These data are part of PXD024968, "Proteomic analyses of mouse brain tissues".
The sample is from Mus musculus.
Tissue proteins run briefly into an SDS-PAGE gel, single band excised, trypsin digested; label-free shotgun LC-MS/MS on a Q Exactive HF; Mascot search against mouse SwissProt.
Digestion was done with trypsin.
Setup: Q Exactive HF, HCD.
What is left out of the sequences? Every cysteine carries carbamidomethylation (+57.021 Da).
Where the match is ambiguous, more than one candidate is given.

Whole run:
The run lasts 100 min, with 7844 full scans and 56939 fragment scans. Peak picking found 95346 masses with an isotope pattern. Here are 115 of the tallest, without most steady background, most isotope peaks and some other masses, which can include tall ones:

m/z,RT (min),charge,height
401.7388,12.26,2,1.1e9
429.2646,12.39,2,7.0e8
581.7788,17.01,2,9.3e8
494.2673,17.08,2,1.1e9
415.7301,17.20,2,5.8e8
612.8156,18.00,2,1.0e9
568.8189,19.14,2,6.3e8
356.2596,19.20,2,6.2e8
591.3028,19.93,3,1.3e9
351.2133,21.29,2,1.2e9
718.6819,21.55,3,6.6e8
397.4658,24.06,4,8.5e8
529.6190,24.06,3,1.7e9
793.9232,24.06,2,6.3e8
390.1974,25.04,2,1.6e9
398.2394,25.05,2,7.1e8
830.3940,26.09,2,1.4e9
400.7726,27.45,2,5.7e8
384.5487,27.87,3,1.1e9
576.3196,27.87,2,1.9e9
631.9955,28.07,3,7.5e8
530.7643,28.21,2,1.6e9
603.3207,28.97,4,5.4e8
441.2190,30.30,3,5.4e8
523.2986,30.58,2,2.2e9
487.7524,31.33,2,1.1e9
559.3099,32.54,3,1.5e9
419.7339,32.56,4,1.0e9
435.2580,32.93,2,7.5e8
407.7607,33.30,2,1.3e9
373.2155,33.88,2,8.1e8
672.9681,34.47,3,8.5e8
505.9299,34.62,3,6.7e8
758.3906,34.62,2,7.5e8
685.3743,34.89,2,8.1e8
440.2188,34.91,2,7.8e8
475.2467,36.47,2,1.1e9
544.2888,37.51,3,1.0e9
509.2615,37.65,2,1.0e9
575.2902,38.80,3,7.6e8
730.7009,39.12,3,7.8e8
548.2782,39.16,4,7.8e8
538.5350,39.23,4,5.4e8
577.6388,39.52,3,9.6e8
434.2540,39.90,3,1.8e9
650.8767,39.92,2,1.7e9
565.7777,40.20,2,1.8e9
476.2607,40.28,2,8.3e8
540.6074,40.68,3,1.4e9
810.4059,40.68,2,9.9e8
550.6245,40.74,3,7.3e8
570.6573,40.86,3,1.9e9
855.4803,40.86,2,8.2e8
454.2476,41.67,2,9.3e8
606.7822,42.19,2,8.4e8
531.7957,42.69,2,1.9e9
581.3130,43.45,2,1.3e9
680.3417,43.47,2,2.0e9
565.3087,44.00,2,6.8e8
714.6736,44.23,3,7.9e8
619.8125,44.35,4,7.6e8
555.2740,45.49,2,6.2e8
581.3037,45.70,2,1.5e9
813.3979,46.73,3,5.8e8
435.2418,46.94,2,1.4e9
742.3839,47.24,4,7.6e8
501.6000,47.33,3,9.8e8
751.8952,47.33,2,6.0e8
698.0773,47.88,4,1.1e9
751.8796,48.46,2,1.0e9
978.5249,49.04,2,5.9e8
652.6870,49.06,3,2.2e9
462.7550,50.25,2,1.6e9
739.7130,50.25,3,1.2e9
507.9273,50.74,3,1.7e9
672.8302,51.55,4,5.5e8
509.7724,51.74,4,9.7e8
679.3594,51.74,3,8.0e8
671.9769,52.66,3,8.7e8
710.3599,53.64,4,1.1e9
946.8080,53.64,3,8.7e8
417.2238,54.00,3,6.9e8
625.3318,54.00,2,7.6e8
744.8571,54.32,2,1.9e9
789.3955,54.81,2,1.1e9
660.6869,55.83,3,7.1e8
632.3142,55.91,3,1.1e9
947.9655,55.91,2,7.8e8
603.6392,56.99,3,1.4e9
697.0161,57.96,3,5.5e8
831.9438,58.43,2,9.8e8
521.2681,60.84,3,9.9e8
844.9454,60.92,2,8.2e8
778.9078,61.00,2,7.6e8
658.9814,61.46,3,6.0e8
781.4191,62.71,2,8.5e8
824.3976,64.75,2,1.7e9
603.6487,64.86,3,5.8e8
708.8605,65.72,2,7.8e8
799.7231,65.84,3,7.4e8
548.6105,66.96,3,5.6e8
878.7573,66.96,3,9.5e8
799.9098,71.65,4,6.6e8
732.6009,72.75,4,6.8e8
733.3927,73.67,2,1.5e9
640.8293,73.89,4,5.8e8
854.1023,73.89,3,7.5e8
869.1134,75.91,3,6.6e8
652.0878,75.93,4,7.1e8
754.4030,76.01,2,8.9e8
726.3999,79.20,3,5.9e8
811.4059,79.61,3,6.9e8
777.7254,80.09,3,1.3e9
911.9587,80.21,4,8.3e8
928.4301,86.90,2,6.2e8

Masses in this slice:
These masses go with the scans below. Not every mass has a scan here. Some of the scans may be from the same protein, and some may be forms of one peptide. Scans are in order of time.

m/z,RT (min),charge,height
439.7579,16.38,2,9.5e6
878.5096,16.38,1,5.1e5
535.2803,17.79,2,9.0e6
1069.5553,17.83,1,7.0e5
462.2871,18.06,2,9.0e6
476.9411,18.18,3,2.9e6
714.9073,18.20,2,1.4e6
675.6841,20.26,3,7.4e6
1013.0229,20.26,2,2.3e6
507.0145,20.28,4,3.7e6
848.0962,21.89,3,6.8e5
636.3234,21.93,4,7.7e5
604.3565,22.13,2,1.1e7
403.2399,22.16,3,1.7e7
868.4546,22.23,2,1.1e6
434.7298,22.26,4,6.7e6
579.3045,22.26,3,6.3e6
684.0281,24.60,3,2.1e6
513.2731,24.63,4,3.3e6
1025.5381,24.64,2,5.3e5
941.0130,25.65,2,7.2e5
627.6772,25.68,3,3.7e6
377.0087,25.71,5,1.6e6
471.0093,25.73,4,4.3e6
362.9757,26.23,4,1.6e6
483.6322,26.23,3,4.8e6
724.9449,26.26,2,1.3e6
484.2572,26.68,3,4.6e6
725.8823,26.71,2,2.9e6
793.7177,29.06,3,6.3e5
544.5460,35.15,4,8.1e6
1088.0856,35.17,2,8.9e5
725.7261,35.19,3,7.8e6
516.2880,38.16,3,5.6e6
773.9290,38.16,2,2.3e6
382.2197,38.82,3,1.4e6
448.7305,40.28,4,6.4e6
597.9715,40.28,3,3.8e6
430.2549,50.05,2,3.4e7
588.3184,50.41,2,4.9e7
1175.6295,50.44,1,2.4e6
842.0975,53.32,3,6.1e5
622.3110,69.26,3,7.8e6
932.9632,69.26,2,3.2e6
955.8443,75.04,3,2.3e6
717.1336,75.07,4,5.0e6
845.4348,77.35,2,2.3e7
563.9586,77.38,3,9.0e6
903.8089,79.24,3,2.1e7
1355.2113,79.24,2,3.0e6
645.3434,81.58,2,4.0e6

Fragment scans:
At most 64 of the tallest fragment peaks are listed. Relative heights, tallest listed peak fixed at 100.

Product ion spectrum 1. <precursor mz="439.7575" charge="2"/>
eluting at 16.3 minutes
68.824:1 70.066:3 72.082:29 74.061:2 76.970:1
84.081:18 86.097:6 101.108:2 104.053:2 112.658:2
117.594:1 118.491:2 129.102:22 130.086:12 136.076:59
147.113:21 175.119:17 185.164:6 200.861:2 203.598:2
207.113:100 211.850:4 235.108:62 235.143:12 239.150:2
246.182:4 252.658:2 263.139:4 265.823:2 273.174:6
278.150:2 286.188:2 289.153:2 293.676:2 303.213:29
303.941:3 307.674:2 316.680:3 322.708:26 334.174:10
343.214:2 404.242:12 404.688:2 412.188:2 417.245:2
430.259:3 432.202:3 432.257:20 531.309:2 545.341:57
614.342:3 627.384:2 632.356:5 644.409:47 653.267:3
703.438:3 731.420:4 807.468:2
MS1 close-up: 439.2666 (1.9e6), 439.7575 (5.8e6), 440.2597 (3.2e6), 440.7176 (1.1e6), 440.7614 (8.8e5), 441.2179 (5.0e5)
Peptide call: AYVLEKR
Estimated probability: 99%
Fragment assignments: 175.12 (y1) | 303.21 (y2) | 432.26 (y3) | 545.34 (y4) | 273.17 (y4 2+) | 644.41 (y5) | 322.71 (y5 2+) | 807.47 (y6) | 404.24 (y6 2+) | 235.11 (b2) | 334.17 (b3) | 286.19 (y2-NH3) | 627.38 (y5-NH3) | 207.11 (a2) | 235.14 (internal-YV-CO) | 263.14 (internal-YV) | 72.08 (V immonium) | 84.08 (K-NH3 immonium) | 86.10 (L/I immonium) | 101.11 (K immonium) | 136.08 (Y immonium)

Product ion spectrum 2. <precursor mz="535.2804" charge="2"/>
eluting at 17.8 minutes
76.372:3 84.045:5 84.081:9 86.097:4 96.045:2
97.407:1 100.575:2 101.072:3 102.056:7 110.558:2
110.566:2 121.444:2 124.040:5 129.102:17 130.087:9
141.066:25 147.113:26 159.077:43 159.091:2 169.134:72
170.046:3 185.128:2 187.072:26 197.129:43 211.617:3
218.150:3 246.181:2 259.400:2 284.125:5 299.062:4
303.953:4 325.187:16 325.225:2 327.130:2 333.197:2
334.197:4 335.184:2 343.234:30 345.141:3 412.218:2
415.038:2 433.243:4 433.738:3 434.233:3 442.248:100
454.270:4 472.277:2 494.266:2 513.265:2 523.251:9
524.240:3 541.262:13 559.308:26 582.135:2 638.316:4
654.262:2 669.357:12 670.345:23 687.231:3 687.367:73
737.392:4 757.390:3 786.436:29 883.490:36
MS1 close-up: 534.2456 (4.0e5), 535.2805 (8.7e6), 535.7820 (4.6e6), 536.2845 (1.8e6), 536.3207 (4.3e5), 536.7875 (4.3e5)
Peptide call: GEPVQSEPVK
Estimated probability: 99%
Fragment assignments: 147.11 (y1) | 246.18 (y2) | 343.23 (y3) | 472.28 (y4) | 559.31 (y5) | 687.37 (y6) | 786.44 (y7) | 883.49 (y8) | 442.25 (y8 2+) | 187.07 (b2) | 284.13 (b3) | 129.10 (y1-H2O) | 130.09 (y1-NH3) | 325.23 (y3-H2O) | 454.27 (y4-H2O) | 669.36 (y6-H2O) | 670.35 (y6-NH3) | 335.18 (y6-H2O 2+) | 433.24 (y8-H2O 2+) | 433.74 (y8-NH3 2+) | 159.08 (a2) | 169.13 (internal-PV-CO) | 197.13 (internal-PV) | 325.19 (internal-PVQ) | 327.13 (internal-QSE-H2O) | 345.14 (internal-QSE) | 412.22 (internal-PVQS) | 541.26 (internal-PVQSE) | 638.32 (internal-PVQSEP) | 84.05 (E-H2O immonium) | 84.08 (K-NH3 immonium) | 101.07 (Q immonium) | 102.06 (E immonium)

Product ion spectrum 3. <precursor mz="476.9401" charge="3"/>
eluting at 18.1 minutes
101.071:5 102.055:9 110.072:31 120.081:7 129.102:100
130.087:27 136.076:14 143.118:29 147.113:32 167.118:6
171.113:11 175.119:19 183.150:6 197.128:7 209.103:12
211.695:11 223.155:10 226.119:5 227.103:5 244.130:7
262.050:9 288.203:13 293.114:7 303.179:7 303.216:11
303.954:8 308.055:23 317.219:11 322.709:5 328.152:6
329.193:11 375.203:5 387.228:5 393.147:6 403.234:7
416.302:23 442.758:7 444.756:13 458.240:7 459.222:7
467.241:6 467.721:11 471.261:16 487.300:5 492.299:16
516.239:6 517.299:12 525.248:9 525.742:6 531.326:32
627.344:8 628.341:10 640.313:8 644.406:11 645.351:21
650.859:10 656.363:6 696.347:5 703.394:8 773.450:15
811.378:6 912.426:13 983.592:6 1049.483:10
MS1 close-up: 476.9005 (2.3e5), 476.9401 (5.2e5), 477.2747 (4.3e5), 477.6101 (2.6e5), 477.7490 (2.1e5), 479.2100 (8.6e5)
Peptide call: KDTTPIKQAEGIK
Estimated probability: 99%
Fragment assignments: 147.11 (y1) | 317.22 (y3) | 517.30 (y5) | 645.35 (y6) | 773.45 (y7) | 387.23 (y7 2+) | 983.59 (y9) | 492.30 (y9 2+) | 650.86 (y12 2+) | 244.13 (b2) | 656.36 (b6) | 129.10 (y1-H2O) | 130.09 (y1-NH3) | 627.34 (y6-H2O) | 226.12 (b2-H2O) | 227.10 (b2-NH3) | 328.15 (b3-NH3) | 471.26 (precursor-NH3 3+) | 101.07 (Q immonium) | 102.06 (E immonium)

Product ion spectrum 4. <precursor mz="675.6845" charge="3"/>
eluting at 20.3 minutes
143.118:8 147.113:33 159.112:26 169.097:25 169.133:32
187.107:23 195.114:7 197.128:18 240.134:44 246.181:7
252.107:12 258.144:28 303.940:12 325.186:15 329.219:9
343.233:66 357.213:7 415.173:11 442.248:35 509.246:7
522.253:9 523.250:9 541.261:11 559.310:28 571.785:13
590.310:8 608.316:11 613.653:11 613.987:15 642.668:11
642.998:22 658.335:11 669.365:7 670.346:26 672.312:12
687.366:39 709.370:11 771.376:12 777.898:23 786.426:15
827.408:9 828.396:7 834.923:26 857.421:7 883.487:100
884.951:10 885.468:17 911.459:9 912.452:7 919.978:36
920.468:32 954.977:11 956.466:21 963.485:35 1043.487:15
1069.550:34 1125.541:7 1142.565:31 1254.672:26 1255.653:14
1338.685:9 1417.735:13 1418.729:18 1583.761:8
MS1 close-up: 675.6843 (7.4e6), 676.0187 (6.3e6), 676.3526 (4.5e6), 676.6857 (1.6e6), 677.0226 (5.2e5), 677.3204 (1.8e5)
Relative to scan 2, this peptide measures about 955.49 Da heavier. The peaks in common include scan 2's y1, y2, y3, y5, y6, y7, y8 and y8 2+. Moved by the same mass: scan 2's b2 to 1142.57 (b11 here).
Peptide call: VSAVNHYGKGEPVQSEPVK
Estimated probability: 99%
Fragment assignments: 147.11 (y1) | 246.18 (y2) | 343.23 (y3) | 559.31 (y5) | 687.37 (y6) | 786.43 (y7) | 883.49 (y8) | 442.25 (y8 2+) | 1069.55 (y10) | 1254.67 (y12) | 1417.74 (y13) | 709.37 (y13 2+) | 777.90 (y14 2+) | 834.92 (y15 2+) | 919.98 (y17 2+) | 613.65 (y17 3+) | 963.49 (y18 2+) | 187.11 (b2) | 258.14 (b3) | 357.21 (b4) | 608.32 (b6) | 771.38 (b7) | 828.40 (b8) | 1142.57 (b11) | 571.79 (b11 2+) | 1338.69 (b13) | 669.37 (y6-H2O) | 670.35 (y6-NH3) | 911.46 (y17-NH3 2+) | 954.98 (y18-NH3 2+) | 169.10 (b2-H2O) | 240.13 (b3-H2O) | 590.31 (b6-H2O) | 1125.54 (b11-NH3) | 159.11 (a2) | 329.22 (a4) | 169.13 (internal-PV-CO) | 197.13 (internal-PV) | 252.11 (internal-NH) | 325.19 (internal-PVQ) | 415.17 (internal-NHY) | 541.26 (internal-PVQSE) | 613.99 (y17 3+ isotope) | 1418.73 (y13 isotope)

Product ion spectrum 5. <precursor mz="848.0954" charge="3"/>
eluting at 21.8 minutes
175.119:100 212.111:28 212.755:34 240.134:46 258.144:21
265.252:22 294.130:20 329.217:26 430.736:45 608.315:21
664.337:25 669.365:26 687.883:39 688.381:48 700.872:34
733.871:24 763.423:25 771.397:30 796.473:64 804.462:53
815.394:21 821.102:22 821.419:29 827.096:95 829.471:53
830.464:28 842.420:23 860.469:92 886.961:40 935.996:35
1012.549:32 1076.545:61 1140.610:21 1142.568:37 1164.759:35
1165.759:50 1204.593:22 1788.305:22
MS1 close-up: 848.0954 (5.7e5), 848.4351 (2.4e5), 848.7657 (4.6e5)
Against scan 4, this peptide measures about 517.23 Da heavier. The peaks in common include scan 4's b3, b6 and b11. Shifted by that mass: scan 4's y1 to 664.34 (y5 here), y2 to 763.42 (y6 here), y3 to 860.47 (y7 here), y5 to 1076.55 (y9 here), y6 to 1204.59 (y10 here).
Peptide call: VSAVNHYGKGEPVQSEPVKM[Oxidation]VDR
Estimated probability: 90%
Fragment assignments: 175.12 (y1) | 664.34 (y5) | 763.42 (y6) | 860.47 (y7) | 430.74 (y7 2+) | 1076.55 (y9) | 1204.59 (y10) | 700.87 (y12 2+) | 258.14 (b3) | 608.32 (b6) | 1142.57 (b11) | 733.87 (b14 2+) | 796.47 (y7-CH4SO) | 240.13 (b3-H2O) | 842.42 (precursor-NH3 3+)

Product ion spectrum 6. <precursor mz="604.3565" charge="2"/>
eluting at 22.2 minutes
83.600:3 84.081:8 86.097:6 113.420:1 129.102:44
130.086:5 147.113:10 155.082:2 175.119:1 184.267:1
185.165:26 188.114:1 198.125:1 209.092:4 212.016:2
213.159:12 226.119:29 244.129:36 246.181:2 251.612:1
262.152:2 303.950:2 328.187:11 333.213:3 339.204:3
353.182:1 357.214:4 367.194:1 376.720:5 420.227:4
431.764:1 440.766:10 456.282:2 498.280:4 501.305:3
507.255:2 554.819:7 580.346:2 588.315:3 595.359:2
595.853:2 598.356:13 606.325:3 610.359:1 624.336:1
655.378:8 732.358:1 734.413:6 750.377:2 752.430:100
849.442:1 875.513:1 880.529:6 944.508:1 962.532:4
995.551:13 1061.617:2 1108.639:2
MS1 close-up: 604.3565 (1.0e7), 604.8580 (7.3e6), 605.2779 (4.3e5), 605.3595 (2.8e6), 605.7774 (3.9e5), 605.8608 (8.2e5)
Peptide call: VLDKPGPPASVK
Estimated probability: 99%
Fragment assignments: 147.11 (y1) | 246.18 (y2) | 333.21 (y3) | 501.31 (y5) | 598.36 (y6) | 655.38 (y7) | 752.43 (y8) | 376.72 (y8 2+) | 880.53 (y9) | 440.77 (y9 2+) | 995.55 (y10) | 498.28 (y10 2+) | 1108.64 (y11) | 554.82 (y11 2+) | 213.16 (b2) | 328.19 (b3) | 456.28 (b4) | 610.36 (b6) | 962.53 (b10) | 129.10 (y1-H2O) | 130.09 (y1-NH3) | 580.35 (y6-H2O) | 734.41 (y8-H2O) | 431.76 (y9-H2O 2+) | 185.17 (a2) | 155.08 (internal-PG) | 244.13 (internal-DK) | 353.18 (internal-PPAS) | 357.21 (internal-LDK) | 420.23 (internal-PGPPA) | 507.26 (internal-PGPPAS) | 84.08 (K-NH3 immonium) | 86.10 (L/I immonium)

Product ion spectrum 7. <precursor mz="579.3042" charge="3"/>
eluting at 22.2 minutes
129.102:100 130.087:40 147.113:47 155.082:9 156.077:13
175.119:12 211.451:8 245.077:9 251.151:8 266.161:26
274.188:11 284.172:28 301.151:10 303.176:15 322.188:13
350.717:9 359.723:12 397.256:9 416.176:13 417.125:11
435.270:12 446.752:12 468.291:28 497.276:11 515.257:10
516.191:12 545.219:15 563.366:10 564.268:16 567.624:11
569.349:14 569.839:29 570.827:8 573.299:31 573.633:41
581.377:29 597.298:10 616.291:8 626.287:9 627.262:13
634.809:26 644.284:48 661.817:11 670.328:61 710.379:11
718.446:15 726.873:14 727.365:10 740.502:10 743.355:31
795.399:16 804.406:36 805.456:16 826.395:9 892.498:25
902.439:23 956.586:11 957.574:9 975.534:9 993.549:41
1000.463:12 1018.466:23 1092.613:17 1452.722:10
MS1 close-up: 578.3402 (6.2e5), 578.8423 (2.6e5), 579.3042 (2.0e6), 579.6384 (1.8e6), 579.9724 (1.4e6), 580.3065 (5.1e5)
Peptide call: KGDDEVVTSSHLAIHK
Estimated probability: 99%
Fragment assignments: 147.11 (y1) | 284.17 (y2) | 397.26 (y3) | 468.29 (y4) | 581.38 (y5) | 359.72 (y6 2+) | 892.50 (y8) | 446.75 (y8 2+) | 993.55 (y9) | 497.28 (y9 2+) | 1092.61 (y10) | 804.41 (y15 2+) | 301.15 (b3) | 416.18 (b4) | 545.22 (b5) | 644.28 (b6) | 743.36 (b7) | 1018.47 (b10) | 634.81 (b12 2+) | 670.33 (b13 2+) | 1452.72 (b14) | 726.87 (b14 2+) | 795.40 (b15 2+) | 129.10 (y1-H2O) | 130.09 (y1-NH3) | 266.16 (y2-H2O) | 975.53 (y9-H2O) | 627.26 (b6-NH3) | 826.40 (b8-H2O) | 1000.46 (b10-H2O) | 661.82 (b13-NH3 2+) | 616.29 (a6) | 573.30 (precursor-H2O 3+) | 573.63 (precursor-NH3 3+) | 245.08 (internal-DE) | 251.15 (internal-HL) | 322.19 (internal-HLA) | 417.13 (internal-GDDE) | 435.27 (internal-HLAI)

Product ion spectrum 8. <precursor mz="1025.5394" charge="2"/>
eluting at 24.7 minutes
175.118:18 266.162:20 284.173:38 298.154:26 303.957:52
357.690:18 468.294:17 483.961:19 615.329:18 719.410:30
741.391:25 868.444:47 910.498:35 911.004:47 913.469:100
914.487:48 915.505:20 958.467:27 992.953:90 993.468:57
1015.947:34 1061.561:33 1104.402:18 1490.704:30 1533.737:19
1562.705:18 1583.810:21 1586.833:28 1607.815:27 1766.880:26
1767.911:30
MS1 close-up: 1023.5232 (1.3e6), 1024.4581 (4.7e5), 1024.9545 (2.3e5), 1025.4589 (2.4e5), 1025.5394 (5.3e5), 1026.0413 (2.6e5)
Against scan 7, this peptide measures about 314.17 Da heavier. The peaks in common include that scan's y2 and y4. Shifted by that mass: that scan's b3 to 615.33 (b5 here), b6 to 958.47 (b8 here).
Peptide call: WKKGDDEVVTSSHLAIHK
Estimated probability: 90%
Fragment assignments: 284.17 (y2) | 468.29 (y4) | 1607.82 (y15) | 868.44 (y16 2+) | 615.33 (b5) | 958.47 (b8) | 266.16 (y2-H2O) | 1533.74 (y14-NH3) | 298.15 (b2-NH3)

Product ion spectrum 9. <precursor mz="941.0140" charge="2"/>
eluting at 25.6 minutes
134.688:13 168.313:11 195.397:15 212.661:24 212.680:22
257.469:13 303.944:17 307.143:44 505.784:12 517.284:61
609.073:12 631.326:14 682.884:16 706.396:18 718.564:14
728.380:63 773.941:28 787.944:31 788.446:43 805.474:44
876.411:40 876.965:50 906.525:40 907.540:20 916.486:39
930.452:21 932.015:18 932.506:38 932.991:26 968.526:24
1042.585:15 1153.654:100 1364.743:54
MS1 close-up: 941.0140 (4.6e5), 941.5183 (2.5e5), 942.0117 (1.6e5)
Peptide call: LRVEAHVYGKPNPICK
Estimated probability: 90%
Fragment assignments: 307.14 (y2) | 517.28 (y4) | 631.33 (y5) | 728.38 (y6) | 706.40 (b6) | 805.47 (b7) | 968.53 (b8) | 1153.65 (b10) | 1364.74 (b12) | 682.88 (b12 2+) | 787.94 (b14 2+) | 788.45 (b7-NH3) | 932.02 (precursor-H2O 2+) | 932.51 (precursor-NH3 2+)

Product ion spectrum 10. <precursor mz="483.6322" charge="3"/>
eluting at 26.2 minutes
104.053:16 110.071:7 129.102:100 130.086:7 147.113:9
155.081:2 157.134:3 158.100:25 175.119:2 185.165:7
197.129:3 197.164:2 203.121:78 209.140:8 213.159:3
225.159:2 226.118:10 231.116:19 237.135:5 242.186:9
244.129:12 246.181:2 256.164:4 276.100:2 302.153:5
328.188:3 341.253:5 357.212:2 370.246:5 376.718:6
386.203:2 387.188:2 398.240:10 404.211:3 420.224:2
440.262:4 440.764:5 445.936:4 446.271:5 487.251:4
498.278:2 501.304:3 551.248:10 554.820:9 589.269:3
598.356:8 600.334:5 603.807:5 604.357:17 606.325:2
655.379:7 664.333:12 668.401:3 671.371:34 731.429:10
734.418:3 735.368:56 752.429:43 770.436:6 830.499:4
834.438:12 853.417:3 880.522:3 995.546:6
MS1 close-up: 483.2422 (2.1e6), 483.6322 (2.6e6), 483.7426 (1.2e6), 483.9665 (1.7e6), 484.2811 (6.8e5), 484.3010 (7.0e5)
Relative to scan 6, this peptide measures about 241.18 Da heavier. Shared peaks include scan 6's y7, y8, y8 2+, y9, y9 2+, y10, y10 2+ and y11 2+.
Peptide call: LKVLDKPGPPASVK
Estimated probability: 99%
Fragment assignments: 147.11 (y1) | 246.18 (y2) | 501.30 (y5) | 598.36 (y6) | 655.38 (y7) | 328.19 (y7 2+) | 752.43 (y8) | 376.72 (y8 2+) | 880.52 (y9) | 440.76 (y9 2+) | 995.55 (y10) | 498.28 (y10 2+) | 554.82 (y11 2+) | 604.36 (y12 2+) | 668.40 (y13 2+) | 445.94 (y13 3+) | 242.19 (b2) | 341.25 (b3) | 129.10 (y1-H2O) | 130.09 (y1-NH3) | 734.42 (y8-H2O) | 225.16 (b2-NH3) | 357.21 (internal-LDK) | 420.22 (internal-PGPPA) | 446.27 (y13 3+ isotope)
Further peaks fit a co-eluting peptide: MVALM[Oxidation]QEK, 2+, precursor 483.24. Ions: 231.12 (b2) | 302.15 (b3) | 404.21 (y3) | 551.25 (y4) | 664.33 (y5) | 735.37 (y6) | 834.44 (y7)

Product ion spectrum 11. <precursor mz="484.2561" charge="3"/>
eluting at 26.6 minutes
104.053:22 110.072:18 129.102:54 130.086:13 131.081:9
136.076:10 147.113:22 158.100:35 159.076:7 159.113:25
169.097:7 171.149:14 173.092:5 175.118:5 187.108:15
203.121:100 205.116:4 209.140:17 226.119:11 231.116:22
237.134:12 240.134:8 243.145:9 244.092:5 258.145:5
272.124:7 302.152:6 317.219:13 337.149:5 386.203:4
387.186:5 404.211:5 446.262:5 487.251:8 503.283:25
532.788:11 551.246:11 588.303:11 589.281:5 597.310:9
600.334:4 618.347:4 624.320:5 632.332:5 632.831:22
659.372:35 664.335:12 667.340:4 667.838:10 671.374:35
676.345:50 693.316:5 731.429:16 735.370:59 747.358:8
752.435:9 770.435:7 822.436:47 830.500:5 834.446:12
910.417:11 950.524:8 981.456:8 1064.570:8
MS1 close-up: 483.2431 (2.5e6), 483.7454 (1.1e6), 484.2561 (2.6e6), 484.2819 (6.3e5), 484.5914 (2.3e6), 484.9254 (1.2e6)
Peptide call: VSAENKYGVGEGLK
Estimated probability: 99%
Fragment assignments: 147.11 (y1) | 317.22 (y3) | 159.11 (y3 2+) | 446.26 (y4) | 503.28 (y5) | 659.37 (y7) | 822.44 (y8) | 950.52 (y9) | 1064.57 (y10) | 532.79 (y10 2+) | 597.31 (y11 2+) | 632.83 (y12 2+) | 676.35 (y13 2+) | 187.11 (b2) | 258.15 (b3) | 387.19 (b4) | 129.10 (y1-H2O) | 130.09 (y1-NH3) | 588.30 (y11-H2O 2+) | 624.32 (y12-NH3 2+) | 667.34 (y13-H2O 2+) | 667.84 (y13-NH3 2+) | 169.10 (b2-H2O) | 240.13 (b3-H2O) | 244.09 (internal-GEG) | 136.08 (Y immonium)
Further peaks fit a co-eluting peptide: MVALM[Oxidation]QEK, 2+, precursor 483.24. Ions: 231.12 (b2) | 302.15 (b3) | 404.21 (y3) | 551.25 (y4) | 664.34 (y5) | 735.37 (y6)

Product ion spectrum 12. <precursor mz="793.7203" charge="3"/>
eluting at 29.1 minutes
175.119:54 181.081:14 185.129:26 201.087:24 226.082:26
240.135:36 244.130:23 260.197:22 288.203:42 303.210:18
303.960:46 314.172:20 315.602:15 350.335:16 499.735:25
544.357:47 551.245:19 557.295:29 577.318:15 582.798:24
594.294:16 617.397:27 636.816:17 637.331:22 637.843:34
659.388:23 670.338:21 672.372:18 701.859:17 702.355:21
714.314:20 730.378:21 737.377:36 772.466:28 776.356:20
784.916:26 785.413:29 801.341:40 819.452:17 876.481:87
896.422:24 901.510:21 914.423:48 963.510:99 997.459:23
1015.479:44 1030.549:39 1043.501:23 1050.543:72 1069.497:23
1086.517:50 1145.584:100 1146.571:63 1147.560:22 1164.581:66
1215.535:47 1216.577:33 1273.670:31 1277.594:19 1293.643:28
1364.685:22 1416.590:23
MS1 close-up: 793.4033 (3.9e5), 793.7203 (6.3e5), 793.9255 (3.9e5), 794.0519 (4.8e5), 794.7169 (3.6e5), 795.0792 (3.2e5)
Peptide call: KDSGYYSLTAENSSGSDTQKIK
Estimated probability: 90%
Fragment assignments: 260.20 (y2) | 617.40 (y5) | 819.45 (y7) | 876.48 (y8) | 963.51 (y9) | 1050.54 (y10) | 1164.58 (y11) | 582.80 (y11 2+) | 1293.64 (y12) | 1364.69 (y13) | 244.13 (b2) | 551.25 (b5) | 714.31 (b6) | 801.34 (b7) | 914.42 (b8) | 1015.48 (b9) | 1086.52 (b10) | 1215.54 (b11) | 1146.57 (y11-H2O) | 1147.56 (y11-NH3) | 896.42 (b8-H2O) | 997.46 (b9-H2O) | 499.74 (b9-NH3 2+) | 1069.50 (b10-NH3) | 201.09 (internal-AE)
Further peaks fit a co-eluting peptide: IAEKDEEIDQLKR, 2+, precursor 793.93. Ions: 175.12 (y1) | 185.13 (b2) | 314.17 (b3) | 544.36 (y4) | 557.30 (b5) | 659.39 (y5) | 772.47 (y6) | 901.51 (y7) | 1030.55 (y8) | 1145.58 (y9) | 1273.67 (y10)

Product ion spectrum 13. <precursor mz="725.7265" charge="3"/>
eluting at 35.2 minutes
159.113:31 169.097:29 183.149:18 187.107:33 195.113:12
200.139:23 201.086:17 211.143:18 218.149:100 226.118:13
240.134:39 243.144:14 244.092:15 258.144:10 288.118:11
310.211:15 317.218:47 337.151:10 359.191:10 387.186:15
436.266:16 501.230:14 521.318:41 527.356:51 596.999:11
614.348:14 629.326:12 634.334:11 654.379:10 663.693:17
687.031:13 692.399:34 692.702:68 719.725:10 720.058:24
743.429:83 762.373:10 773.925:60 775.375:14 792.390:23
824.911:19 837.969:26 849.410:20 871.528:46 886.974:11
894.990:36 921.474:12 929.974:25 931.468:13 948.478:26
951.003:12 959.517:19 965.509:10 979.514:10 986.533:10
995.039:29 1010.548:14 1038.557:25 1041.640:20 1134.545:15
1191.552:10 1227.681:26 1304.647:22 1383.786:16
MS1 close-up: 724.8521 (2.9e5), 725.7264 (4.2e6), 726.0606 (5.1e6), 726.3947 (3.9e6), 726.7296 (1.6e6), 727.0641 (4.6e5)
Against scan 11, this peptide measures about 724.41 Da heavier. Shared peaks include scan 11's b2, b3 and b4. Moved by the same mass, divided by the ion's charge: scan 11's y1 to 871.53 (y8 here), y3 to 1041.64 (y10 here), y3 2+ to 521.32 (y10 2+ here), y5 to 1227.68 (y12 here), y7 to 1383.79 (y14 here).
Peptide call: VSAENKYGVGEGLKSEPIVAK
Estimated probability: 99%
Fragment assignments: 218.15 (y2) | 317.22 (y3) | 159.11 (y3 2+) | 527.36 (y5) | 743.43 (y7) | 871.53 (y8) | 436.27 (y8 2+) | 1041.64 (y10) | 521.32 (y10 2+) | 1227.68 (y12) | 614.35 (y12 2+) | 1383.79 (y14) | 692.40 (y14 2+) | 773.93 (y15 2+) | 837.97 (y16 2+) | 894.99 (y17 2+) | 959.52 (y18 2+) | 995.04 (y19 2+) | 663.69 (y19 3+) | 1038.56 (y20 2+) | 692.70 (y20 3+) | 187.11 (b2) | 258.14 (b3) | 387.19 (b4) | 501.23 (b5) | 629.33 (b6) | 792.39 (b7) | 849.41 (b8) | 948.48 (b9) | 1134.55 (b11) | 1191.55 (b12) | 1304.65 (b13) | 824.91 (b16 2+) | 929.97 (b18 2+) | 979.51 (b19 2+) | 200.14 (y2-H2O) | 951.00 (y18-NH3 2+) | 986.53 (y19-NH3 2+) | 169.10 (b2-H2O) | 240.13 (b3-H2O) | 775.38 (b7-NH3) | 921.47 (b18-NH3 2+) | 359.19 (a4) | 719.73 (precursor-H2O 3+) | 720.06 (precursor-NH3 3+) | 183.15 (internal-PI-CO) | 201.09 (internal-AE) | 211.14 (internal-PI) | 243.14 (internal-NK) | 244.09 (internal-EN) | 288.12 (internal-SAE) | 310.21 (internal-PIV)

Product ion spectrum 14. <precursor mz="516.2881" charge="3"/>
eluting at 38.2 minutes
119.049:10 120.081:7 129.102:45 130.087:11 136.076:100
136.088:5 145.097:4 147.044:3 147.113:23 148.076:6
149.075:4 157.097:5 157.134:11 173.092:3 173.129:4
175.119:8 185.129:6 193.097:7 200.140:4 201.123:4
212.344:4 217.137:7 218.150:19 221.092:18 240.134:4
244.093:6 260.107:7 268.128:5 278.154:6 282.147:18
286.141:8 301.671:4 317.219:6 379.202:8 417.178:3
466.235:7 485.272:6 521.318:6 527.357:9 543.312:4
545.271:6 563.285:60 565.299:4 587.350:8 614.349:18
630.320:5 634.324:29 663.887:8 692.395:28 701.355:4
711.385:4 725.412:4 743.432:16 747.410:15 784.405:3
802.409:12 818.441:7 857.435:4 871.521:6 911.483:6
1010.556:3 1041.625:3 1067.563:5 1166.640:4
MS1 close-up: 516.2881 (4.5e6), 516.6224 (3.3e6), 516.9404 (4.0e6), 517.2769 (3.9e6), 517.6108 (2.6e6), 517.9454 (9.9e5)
Against scan 13, the neutral mass is about 628.32 Da lighter. Recurring here: scan 13's y3, y5, y7, y8, y10, y10 2+, y12 2+ and y14 2+. Shifted by that mass: that scan's b8 to 221.09 (b2 here).
Peptide call: YGVGEGLKSEPIVAK
Estimated probability: 99%
Fragment assignments: 147.11 (y1) | 218.15 (y2) | 317.22 (y3) | 527.36 (y5) | 743.43 (y7) | 871.52 (y8) | 1041.63 (y10) | 521.32 (y10 2+) | 614.35 (y12 2+) | 663.89 (y13 2+) | 692.40 (y14 2+) | 221.09 (b2) | 129.10 (y1-H2O) | 130.09 (y1-NH3) | 200.14 (y2-H2O) | 201.12 (y2-NH3) | 725.41 (y7-H2O) | 193.10 (a2) | 157.10 (internal-GV) | 244.09 (internal-GEG) | 268.13 (internal-VGE-H2O) | 286.14 (internal-VGE) | 136.08 (Y immonium)
Further peaks fit a co-eluting peptide: MQKEITALAPSTMK, 3+, precursor 516.94. Ions: 260.11 (b2) | 278.15 (y2) | 379.20 (y3) | 466.24 (y4) | 563.29 (y5) | 634.32 (y6) | 747.41 (y7) | 802.41 (b7) | 818.44 (y8)

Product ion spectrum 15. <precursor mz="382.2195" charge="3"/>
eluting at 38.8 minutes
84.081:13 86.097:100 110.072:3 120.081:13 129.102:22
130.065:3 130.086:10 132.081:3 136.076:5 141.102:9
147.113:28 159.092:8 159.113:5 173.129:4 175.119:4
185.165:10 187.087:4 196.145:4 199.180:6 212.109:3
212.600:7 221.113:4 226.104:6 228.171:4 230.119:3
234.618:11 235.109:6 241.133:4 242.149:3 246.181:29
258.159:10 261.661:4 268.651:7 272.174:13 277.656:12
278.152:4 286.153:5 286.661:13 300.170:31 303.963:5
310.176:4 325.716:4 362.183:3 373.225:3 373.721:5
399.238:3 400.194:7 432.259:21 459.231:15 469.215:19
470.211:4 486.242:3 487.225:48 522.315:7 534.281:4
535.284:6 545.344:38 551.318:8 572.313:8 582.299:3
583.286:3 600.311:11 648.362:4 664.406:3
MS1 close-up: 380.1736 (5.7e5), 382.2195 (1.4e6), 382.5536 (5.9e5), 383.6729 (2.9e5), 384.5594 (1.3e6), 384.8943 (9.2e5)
Peptide call: ERNSLLWVK
Estimated probability: 50%
Could also be: ERNSILWVK (prob. 50%)
I/L variants: identical fragment masses.
Fragment assignments for the first candidate: 147.11 (y1) | 246.18 (y2) | 432.26 (y3) | 545.34 (y4) | 286.15 (b2) | 400.19 (b3) | 487.23 (b4) | 600.31 (b5) | 129.10 (y1-H2O) | 130.09 (y1-NH3) | 228.17 (y2-H2O) | 469.22 (b4-H2O) | 235.11 (b4-H2O 2+) | 582.30 (b5-H2O) | 583.29 (b5-NH3) | 258.16 (a2) | 459.23 (a4) | 572.31 (a5) | 272.17 (internal-LW-CO) | 300.17 (internal-LW) | 399.24 (internal-LWV) | 84.08 (K-NH3 immonium) | 86.10 (L/I immonium) | 159.09 (W immonium)

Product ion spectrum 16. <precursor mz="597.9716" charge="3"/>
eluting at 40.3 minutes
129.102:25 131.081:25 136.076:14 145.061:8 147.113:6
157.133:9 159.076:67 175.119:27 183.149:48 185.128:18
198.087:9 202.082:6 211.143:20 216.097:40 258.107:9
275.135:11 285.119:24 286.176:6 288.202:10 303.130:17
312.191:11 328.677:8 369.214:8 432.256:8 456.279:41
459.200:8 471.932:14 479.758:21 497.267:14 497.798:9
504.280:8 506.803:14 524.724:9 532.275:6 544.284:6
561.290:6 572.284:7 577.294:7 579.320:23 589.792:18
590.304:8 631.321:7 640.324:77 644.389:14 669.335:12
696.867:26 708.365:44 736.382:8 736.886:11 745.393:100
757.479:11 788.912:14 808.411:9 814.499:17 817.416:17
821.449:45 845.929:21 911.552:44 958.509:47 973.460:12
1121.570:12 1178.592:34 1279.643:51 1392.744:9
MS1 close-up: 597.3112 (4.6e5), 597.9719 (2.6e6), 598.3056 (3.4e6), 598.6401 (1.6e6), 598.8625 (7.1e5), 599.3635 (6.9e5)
Peptide call: TGGSPITGYHIEFKER
Estimated probability: 99%
Fragment assignments: 175.12 (y1) | 432.26 (y3) | 579.32 (y4) | 708.37 (y5) | 821.45 (y6) | 958.51 (y7) | 479.76 (y7 2+) | 1121.57 (y8) | 561.29 (y8 2+) | 1178.59 (y9) | 1279.64 (y10) | 640.32 (y10 2+) | 696.87 (y11 2+) | 745.39 (y12 2+) | 788.91 (y13 2+) | 817.42 (y14 2+) | 845.93 (y15 2+) | 159.08 (b2) | 216.10 (b3) | 303.13 (b4) | 631.32 (y10-H2O 2+) | 736.38 (y12-H2O 2+) | 736.89 (y12-NH3 2+) | 808.41 (y14-H2O 2+) | 198.09 (b3-H2O) | 285.12 (b4-H2O) | 131.08 (a2) | 275.14 (a4) | 145.06 (internal-GS) | 183.15 (internal-PI-CO) | 202.08 (internal-GGS) | 211.14 (internal-PI) | 312.19 (internal-PIT) | 369.21 (internal-PITG) | 459.20 (internal-TGYH) | 532.28 (internal-PITGY) | 669.34 (internal-PITGYH) | 136.08 (Y immonium)
Further peaks fit a co-eluting peptide: LATPGLMIRPK, 2+, precursor 598.86. Ions: 147.11 (y1) | 185.13 (b2) | 286.18 (b3) | 644.39 (y5) | 757.48 (y6) | 814.50 (y7) | 911.55 (y8)

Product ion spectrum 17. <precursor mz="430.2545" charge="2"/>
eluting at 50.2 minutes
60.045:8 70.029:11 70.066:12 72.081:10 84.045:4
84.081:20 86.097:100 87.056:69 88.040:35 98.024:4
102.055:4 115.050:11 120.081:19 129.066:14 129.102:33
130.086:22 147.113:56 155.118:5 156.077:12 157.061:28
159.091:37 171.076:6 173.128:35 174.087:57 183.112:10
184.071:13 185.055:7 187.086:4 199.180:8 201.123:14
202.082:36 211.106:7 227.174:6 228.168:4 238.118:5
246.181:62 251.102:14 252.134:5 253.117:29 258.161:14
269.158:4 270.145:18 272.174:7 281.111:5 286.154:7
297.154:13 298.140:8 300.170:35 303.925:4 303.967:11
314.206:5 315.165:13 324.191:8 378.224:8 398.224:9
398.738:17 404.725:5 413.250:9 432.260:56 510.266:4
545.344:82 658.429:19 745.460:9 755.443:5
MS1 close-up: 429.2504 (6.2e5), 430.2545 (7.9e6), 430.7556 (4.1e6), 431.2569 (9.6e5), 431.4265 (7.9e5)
Peptide call: NSLLWVK
Estimated probability: 50%
Could also be: NSILWVK (prob. 50%)
I/L variants: identical fragment masses.
Fragment assignments for the first candidate: 147.11 (y1) | 246.18 (y2) | 432.26 (y3) | 545.34 (y4) | 658.43 (y5) | 745.46 (y6) | 202.08 (b2) | 315.17 (b3) | 129.10 (y1-H2O) | 130.09 (y1-NH3) | 184.07 (b2-H2O) | 185.06 (b2-NH3) | 297.15 (b3-H2O) | 298.14 (b3-NH3) | 87.06 (a1) | 174.09 (a2) | 173.13 (internal-SL-CO) | 183.11 (internal-SL-H2O) | 199.18 (internal-LL-CO) | 201.12 (internal-SL) | 227.17 (internal-LL) | 258.16 (internal-WV-CO) | 272.17 (internal-LW-CO) | 286.15 (internal-WV) | 300.17 (internal-LW) | 314.21 (internal-SLL) | 60.05 (S immonium) | 72.08 (V immonium) | 84.08 (K-NH3 immonium) | 86.10 (L/I immonium) | 159.09 (W immonium)

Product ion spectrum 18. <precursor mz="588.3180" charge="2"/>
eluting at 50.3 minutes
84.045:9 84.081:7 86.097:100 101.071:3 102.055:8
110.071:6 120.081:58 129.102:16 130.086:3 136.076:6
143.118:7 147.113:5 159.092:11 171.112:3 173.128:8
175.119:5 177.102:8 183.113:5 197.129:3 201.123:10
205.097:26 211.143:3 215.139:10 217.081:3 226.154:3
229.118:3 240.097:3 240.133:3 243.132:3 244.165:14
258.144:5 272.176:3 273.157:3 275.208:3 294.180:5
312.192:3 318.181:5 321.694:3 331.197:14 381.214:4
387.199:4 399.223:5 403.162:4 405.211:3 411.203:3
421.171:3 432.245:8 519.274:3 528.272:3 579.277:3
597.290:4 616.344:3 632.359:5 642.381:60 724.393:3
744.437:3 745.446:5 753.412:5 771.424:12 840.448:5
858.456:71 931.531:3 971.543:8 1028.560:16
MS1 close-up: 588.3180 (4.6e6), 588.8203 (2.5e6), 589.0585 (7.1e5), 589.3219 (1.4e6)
Peptide call: FGISEPLTSPK
Estimated probability: 99%
Fragment assignments: 147.11 (y1) | 244.17 (y2) | 331.20 (y3) | 432.25 (y4) | 642.38 (y6) | 321.69 (y6 2+) | 771.42 (y7) | 858.46 (y8) | 971.54 (y9) | 1028.56 (y10) | 205.10 (b2) | 318.18 (b3) | 405.21 (b4) | 129.10 (y1-H2O) | 130.09 (y1-NH3) | 226.15 (y2-H2O) | 753.41 (y7-H2O) | 840.45 (y8-H2O) | 387.20 (b4-H2O) | 177.10 (a2) | 143.12 (internal-GI-CO) | 171.11 (internal-GI) | 173.13 (internal-IS-CO) | 183.11 (internal-IS-H2O) | 197.13 (internal-LT-H2O) | 201.12 (internal-IS) | 211.14 (internal-PL) | 215.14 (internal-LT) | 217.08 (internal-SE) | 240.13 (internal-GIS-H2O) | 258.14 (internal-GIS) | 294.18 (internal-PLT-H2O) | 312.19 (internal-PLT) | 399.22 (internal-PLTS) | 84.05 (E-H2O immonium) | 84.08 (K-NH3 immonium) | 86.10 (L/I immonium) | 102.06 (E immonium) | 120.08 (F immonium)

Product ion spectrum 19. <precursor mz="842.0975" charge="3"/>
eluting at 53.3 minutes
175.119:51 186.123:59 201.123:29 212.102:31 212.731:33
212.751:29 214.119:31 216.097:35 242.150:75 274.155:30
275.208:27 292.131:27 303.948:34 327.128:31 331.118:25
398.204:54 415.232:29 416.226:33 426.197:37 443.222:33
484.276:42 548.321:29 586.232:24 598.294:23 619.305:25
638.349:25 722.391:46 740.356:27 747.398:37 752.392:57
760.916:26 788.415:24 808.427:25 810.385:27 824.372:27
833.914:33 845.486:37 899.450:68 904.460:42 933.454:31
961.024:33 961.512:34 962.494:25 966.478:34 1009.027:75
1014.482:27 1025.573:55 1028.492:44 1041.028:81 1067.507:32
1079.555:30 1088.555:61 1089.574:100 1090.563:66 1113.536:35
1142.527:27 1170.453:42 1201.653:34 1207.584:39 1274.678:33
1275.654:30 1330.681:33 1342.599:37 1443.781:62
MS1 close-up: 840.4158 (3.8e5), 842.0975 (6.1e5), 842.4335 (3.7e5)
Peptide call: AGTNVCLDATVFGKPM[Oxidation]PTVSWKK as its M+1 isotope
Estimated probability: 80%
Could also be: AGTNVCLDATVFGKP[Oxidation]MPTVSWKK as its M+1 isotope (prob. 10%)
The site of the modification is ambiguous.
Fragment assignments for the first candidate: 275.21 (y2) | 548.32 (y4) | 845.49 (y7) | 1089.57 (y9) | 1274.68 (y11) | 760.92 (y13 2+) | 904.46 (y16 2+) | 961.02 (y17 2+) | 1041.03 (y18 2+) | 1090.56 (y19 2+) | 443.22 (b5) | 1025.57 (y9-CH4SO) | 752.39 (y13-NH3 2+) | 1009.03 (y18-CH4SO 2+) | 212.10 (b3-H2O) | 327.13 (b4-NH3) | 426.20 (b5-NH3) | 586.23 (b6-NH3)

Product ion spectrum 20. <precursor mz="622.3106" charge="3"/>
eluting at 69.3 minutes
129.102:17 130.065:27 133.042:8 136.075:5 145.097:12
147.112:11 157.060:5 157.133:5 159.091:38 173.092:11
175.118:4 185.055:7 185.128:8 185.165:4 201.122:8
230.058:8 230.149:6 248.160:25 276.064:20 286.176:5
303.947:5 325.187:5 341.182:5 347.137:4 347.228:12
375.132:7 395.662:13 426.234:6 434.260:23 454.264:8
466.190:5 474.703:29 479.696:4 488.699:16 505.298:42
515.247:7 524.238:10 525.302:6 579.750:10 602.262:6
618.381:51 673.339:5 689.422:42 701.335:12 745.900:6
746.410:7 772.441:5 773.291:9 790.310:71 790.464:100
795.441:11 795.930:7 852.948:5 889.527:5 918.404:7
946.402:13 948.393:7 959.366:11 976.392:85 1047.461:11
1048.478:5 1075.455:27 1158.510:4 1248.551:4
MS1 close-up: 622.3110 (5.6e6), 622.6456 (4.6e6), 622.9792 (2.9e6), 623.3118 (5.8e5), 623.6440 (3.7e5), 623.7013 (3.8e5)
Peptide call: CDVSRGDWVTALASVTK
Estimated probability: 99%
Fragment assignments: 147.11 (y1) | 248.16 (y2) | 347.23 (y3) | 434.26 (y4) | 505.30 (y5) | 618.38 (y6) | 689.42 (y7) | 790.46 (y8) | 889.53 (y9) | 745.90 (y14 2+) | 795.44 (y15 2+) | 852.95 (y16 2+) | 276.06 (b2) | 375.13 (b3) | 790.31 (b7) | 395.66 (b7 2+) | 976.39 (b8) | 488.70 (b8 2+) | 1075.46 (b9) | 129.10 (y1-H2O) | 230.15 (y2-H2O) | 773.29 (b7-NH3) | 959.37 (b8-NH3) | 479.70 (b8-H2O 2+) | 579.75 (b10-H2O 2+) | 133.04 (a1) | 347.14 (a3) | 948.39 (a8) | 1047.46 (a9) | 145.10 (internal-TA-CO) | 157.13 (internal-AL-CO) | 173.09 (internal-TA) | 185.13 (internal-AL) | 201.12 (internal-VT) | 286.18 (internal-TAL) | 159.09 (W immonium)

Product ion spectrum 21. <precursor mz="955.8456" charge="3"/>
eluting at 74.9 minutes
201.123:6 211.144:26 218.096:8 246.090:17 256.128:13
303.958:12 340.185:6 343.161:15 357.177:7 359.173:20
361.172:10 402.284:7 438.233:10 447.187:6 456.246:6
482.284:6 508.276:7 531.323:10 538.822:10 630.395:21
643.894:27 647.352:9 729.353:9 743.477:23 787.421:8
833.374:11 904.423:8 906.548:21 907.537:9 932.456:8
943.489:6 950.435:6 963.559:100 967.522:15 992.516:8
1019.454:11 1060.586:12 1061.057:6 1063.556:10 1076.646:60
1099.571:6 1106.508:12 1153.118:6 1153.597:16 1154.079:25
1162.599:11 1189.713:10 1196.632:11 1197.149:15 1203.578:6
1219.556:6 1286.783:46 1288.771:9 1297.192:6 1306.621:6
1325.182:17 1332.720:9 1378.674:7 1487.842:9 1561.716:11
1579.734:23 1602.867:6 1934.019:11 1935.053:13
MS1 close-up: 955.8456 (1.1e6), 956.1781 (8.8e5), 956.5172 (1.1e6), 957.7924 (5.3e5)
Peptide call: SSVSLSWGKPAYDGGSPIIGYLVEVKR
Estimated probability: 99%
Fragment assignments: 402.28 (y3) | 531.32 (y4) | 630.40 (y5) | 743.48 (y6) | 906.55 (y7) | 963.56 (y8) | 482.28 (y8 2+) | 1076.65 (y9) | 538.82 (y9 2+) | 1189.71 (y10) | 1286.78 (y11) | 643.89 (y11 2+) | 1487.84 (y14) | 1602.87 (y15) | 1934.02 (y18) | 967.52 (y18 2+) | 1153.12 (y21 2+) | 1196.63 (y22 2+) | 361.17 (b4) | 1378.67 (b13) | 1579.73 (b16) | 256.13 (b3-H2O) | 343.16 (b4-H2O) | 456.25 (b5-H2O) | 729.35 (b7-H2O) | 1561.72 (b16-H2O) | 201.12 (internal-SL) | 211.14 (internal-PI) | 447.19 (internal-PAYD)

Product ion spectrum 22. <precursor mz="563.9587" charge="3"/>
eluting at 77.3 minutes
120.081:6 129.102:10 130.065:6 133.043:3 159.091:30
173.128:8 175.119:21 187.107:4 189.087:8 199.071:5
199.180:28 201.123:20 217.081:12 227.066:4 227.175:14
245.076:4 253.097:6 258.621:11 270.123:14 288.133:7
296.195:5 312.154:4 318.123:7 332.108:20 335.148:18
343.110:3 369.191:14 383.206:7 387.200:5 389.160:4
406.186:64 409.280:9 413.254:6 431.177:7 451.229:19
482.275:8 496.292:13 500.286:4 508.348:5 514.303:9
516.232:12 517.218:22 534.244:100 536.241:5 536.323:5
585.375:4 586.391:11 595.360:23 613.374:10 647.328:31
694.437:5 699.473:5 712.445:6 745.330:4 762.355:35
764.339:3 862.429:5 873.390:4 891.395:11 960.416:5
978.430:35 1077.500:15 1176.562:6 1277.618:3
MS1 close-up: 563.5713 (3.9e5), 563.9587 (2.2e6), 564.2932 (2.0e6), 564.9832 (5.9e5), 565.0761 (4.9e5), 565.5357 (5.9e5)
Peptide call: LLWTVVSEDIQACR
Estimated probability: 99%
Fragment assignments: 175.12 (y1) | 335.15 (y2) | 406.19 (y3) | 534.24 (y4) | 647.33 (y5) | 762.36 (y6) | 891.40 (y7) | 978.43 (y8) | 1077.50 (y9) | 1176.56 (y10) | 1277.62 (y11) | 227.18 (b2) | 413.25 (b3) | 514.30 (b4) | 613.37 (b5) | 712.45 (b6) | 318.12 (y2-NH3) | 389.16 (y3-NH3) | 516.23 (y4-H2O) | 517.22 (y4-NH3) | 745.33 (y6-NH3) | 873.39 (y7-H2O) | 960.42 (y8-H2O) | 496.29 (b4-H2O) | 595.36 (b5-H2O) | 199.18 (a2) | 585.38 (a5) | 173.13 (internal-TV-CO) | 187.11 (internal-VS) | 189.09 (internal-SE-CO) | 199.07 (internal-SE-H2O) | 201.12 (internal-TV) | 217.08 (internal-SE) | 227.07 (internal-ED-H2O) | 245.08 (internal-ED) | 270.12 (internal-WT-H2O) | 288.13 (internal-WT) | 332.11 (internal-SED) | 369.19 (internal-WTV-H2O) | 387.20 (internal-WTV) | 431.18 (internal-VSED) | 500.29 (internal-LWTV) | 133.04 (C(cam) immonium) | 159.09 (W immonium)

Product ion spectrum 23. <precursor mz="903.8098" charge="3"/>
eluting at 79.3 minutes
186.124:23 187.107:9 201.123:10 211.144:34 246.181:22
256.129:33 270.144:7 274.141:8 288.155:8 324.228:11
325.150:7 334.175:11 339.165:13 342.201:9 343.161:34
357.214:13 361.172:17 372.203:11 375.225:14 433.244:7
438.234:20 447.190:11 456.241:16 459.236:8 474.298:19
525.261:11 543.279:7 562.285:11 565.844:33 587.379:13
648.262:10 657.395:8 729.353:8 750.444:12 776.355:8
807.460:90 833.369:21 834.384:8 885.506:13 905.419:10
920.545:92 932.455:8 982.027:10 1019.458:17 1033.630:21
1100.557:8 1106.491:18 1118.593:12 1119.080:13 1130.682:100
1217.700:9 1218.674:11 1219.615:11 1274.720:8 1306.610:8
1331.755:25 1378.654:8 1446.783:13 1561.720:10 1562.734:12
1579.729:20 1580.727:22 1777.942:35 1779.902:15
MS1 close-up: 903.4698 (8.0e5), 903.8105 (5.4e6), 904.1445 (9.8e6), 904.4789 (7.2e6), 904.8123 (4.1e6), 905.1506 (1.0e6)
Compared with scan 21, the neutral mass is about 156.11 Da lighter. The peaks in common include scan 21's b4, b13 and b16. Shifted by that mass: scan 21's y3 to 246.18 (y2 here), y4 to 375.23 (y3 here), y5 to 474.30 (y4 here), y6 to 587.38 (y5 here), y7 to 750.44 (y6 here).
Peptide call: SSVSLSWGKPAYDGGSPIIGYLVEVK
Estimated probability: 99%
Fragment assignments: 246.18 (y2) | 375.23 (y3) | 474.30 (y4) | 587.38 (y5) | 750.44 (y6) | 807.46 (y7) | 920.55 (y8) | 1033.63 (y9) | 1130.68 (y10) | 565.84 (y10 2+) | 1217.70 (y11) | 1274.72 (y12) | 1331.76 (y13) | 1446.78 (y14) | 1777.94 (y17) | 982.03 (y19 2+) | 1118.59 (y21 2+) | 274.14 (b3) | 361.17 (b4) | 1100.56 (b11) | 1378.65 (b13) | 1579.73 (b16) | 357.21 (y3-H2O) | 256.13 (b3-H2O) | 343.16 (b4-H2O) | 456.24 (b5-H2O) | 543.28 (b6-H2O) | 729.35 (b7-H2O) | 1561.72 (b16-H2O) | 1562.73 (b16-NH3) | 186.12 (internal-GK) | 187.11 (internal-SV) | 201.12 (internal-SL) | 211.14 (internal-PI) | 270.14 (internal-SLS-H2O) | 288.16 (internal-SLS) | 324.23 (internal-PII) | 334.18 (internal-IGY) | 342.20 (internal-LVE) | 372.20 (internal-WGK) | 433.24 (internal-GYLV) | 447.19 (internal-PAYD) | 459.24 (internal-SWGK) | 657.40 (internal-PIIGYL) | 1580.73 (b16 isotope)

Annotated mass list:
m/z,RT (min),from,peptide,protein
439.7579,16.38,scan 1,AYVLEKR,Ttn
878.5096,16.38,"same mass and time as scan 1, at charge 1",AYVLEKR,Ttn
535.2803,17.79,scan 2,GEPVQSEPVK,Ttn
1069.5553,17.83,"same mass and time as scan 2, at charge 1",GEPVQSEPVK,Ttn
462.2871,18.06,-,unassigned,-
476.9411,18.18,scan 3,KDTTPIKQAEGIK,Ttn
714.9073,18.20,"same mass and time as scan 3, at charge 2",KDTTPIKQAEGIK,Ttn
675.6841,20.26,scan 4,VSAVNHYGKGEPVQSEPVK,Ttn
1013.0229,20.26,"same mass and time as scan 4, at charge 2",VSAVNHYGKGEPVQSEPVK,Ttn
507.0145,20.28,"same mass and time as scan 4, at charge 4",VSAVNHYGKGEPVQSEPVK,Ttn
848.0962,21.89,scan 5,VSAVNHYGKGEPVQSEPVKM[Oxidation]VDR,Ttn
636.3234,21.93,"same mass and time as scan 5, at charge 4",VSAVNHYGKGEPVQSEPVKM[Oxidation]VDR,Ttn
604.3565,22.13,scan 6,VLDKPGPPASVK,Ttn
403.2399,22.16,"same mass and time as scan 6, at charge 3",VLDKPGPPASVK,Ttn
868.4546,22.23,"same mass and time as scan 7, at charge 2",KGDDEVVTSSHLAIHK,Ttn
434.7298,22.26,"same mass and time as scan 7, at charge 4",KGDDEVVTSSHLAIHK,Ttn
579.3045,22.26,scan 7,KGDDEVVTSSHLAIHK,Ttn
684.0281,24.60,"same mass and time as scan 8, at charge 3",WKKGDDEVVTSSHLAIHK,Ttn
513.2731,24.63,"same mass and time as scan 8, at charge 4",WKKGDDEVVTSSHLAIHK,Ttn
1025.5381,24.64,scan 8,WKKGDDEVVTSSHLAIHK,Ttn
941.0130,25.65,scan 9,LRVEAHVYGKPNPICK,Ttn
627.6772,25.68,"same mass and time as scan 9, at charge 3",LRVEAHVYGKPNPICK,Ttn
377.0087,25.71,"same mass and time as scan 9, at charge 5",LRVEAHVYGKPNPICK,Ttn
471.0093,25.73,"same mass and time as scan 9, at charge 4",LRVEAHVYGKPNPICK,Ttn
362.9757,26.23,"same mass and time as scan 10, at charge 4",LKVLDKPGPPASVK,Ttn
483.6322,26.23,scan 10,LKVLDKPGPPASVK,Ttn
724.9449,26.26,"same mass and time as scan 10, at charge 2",LKVLDKPGPPASVK,Ttn
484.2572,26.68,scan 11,VSAENKYGVGEGLK,Ttn
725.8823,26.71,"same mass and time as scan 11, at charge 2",VSAENKYGVGEGLK,Ttn
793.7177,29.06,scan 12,KDSGYYSLTAENSSGSDTQKIK,Ttn
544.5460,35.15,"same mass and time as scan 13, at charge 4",VSAENKYGVGEGLKSEPIVAK,Ttn
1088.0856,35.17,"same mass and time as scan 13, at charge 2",VSAENKYGVGEGLKSEPIVAK,Ttn
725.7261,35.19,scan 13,VSAENKYGVGEGLKSEPIVAK,Ttn
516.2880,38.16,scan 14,YGVGEGLKSEPIVAK,Ttn
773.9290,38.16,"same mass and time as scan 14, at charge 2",YGVGEGLKSEPIVAK,Ttn
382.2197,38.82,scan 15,ERNSLLWVK (I or L uncertain),Ttn
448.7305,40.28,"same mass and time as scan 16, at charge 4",TGGSPITGYHIEFKER,Ttn
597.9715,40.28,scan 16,TGGSPITGYHIEFKER,Ttn
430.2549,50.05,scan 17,NSLLWVK (I or L uncertain),Ttn (or a close relative)
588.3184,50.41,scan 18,FGISEPLTSPK,Ttn
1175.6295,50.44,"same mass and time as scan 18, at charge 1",FGISEPLTSPK,Ttn
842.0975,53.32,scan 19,AGTNVCLDATVFGKPM[Oxidation]PTVSWKK as its M+1 isotope (site uncertain),Ttn
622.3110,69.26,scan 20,CDVSRGDWVTALASVTK,Ttn
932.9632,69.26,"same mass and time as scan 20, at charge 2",CDVSRGDWVTALASVTK,Ttn
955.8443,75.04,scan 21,SSVSLSWGKPAYDGGSPIIGYLVEVKR,Ttn
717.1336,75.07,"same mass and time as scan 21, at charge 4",SSVSLSWGKPAYDGGSPIIGYLVEVKR,Ttn
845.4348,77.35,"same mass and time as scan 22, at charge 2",LLWTVVSEDIQACR,Ttn
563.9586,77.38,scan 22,LLWTVVSEDIQACR,Ttn
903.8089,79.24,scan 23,SSVSLSWGKPAYDGGSPIIGYLVEVK,Ttn
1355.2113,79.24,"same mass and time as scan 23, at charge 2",SSVSLSWGKPAYDGGSPIIGYLVEVK,Ttn
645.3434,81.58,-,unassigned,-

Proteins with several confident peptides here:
- Scans 1, 2, 3, 4, 5, 6, 7, 8, 9, 10, 11, 12, 13, 14, 15, 16, 17, 18, 19, 20, 21, 22 and 23: 23 peptides of Titin (Ttn, A2ASS6). These scans cover residues 20705-20738, 20753-20774, 20821-20837, 20861-20871, 20921-20929, 21098-21132, 21172-21185, 21392-21418, 21939-21959, 21991-22006, 22295-22301, 22306-22319 and 22335-22357 of its 35213 residues. 1 of the peptides could also come from a close relative.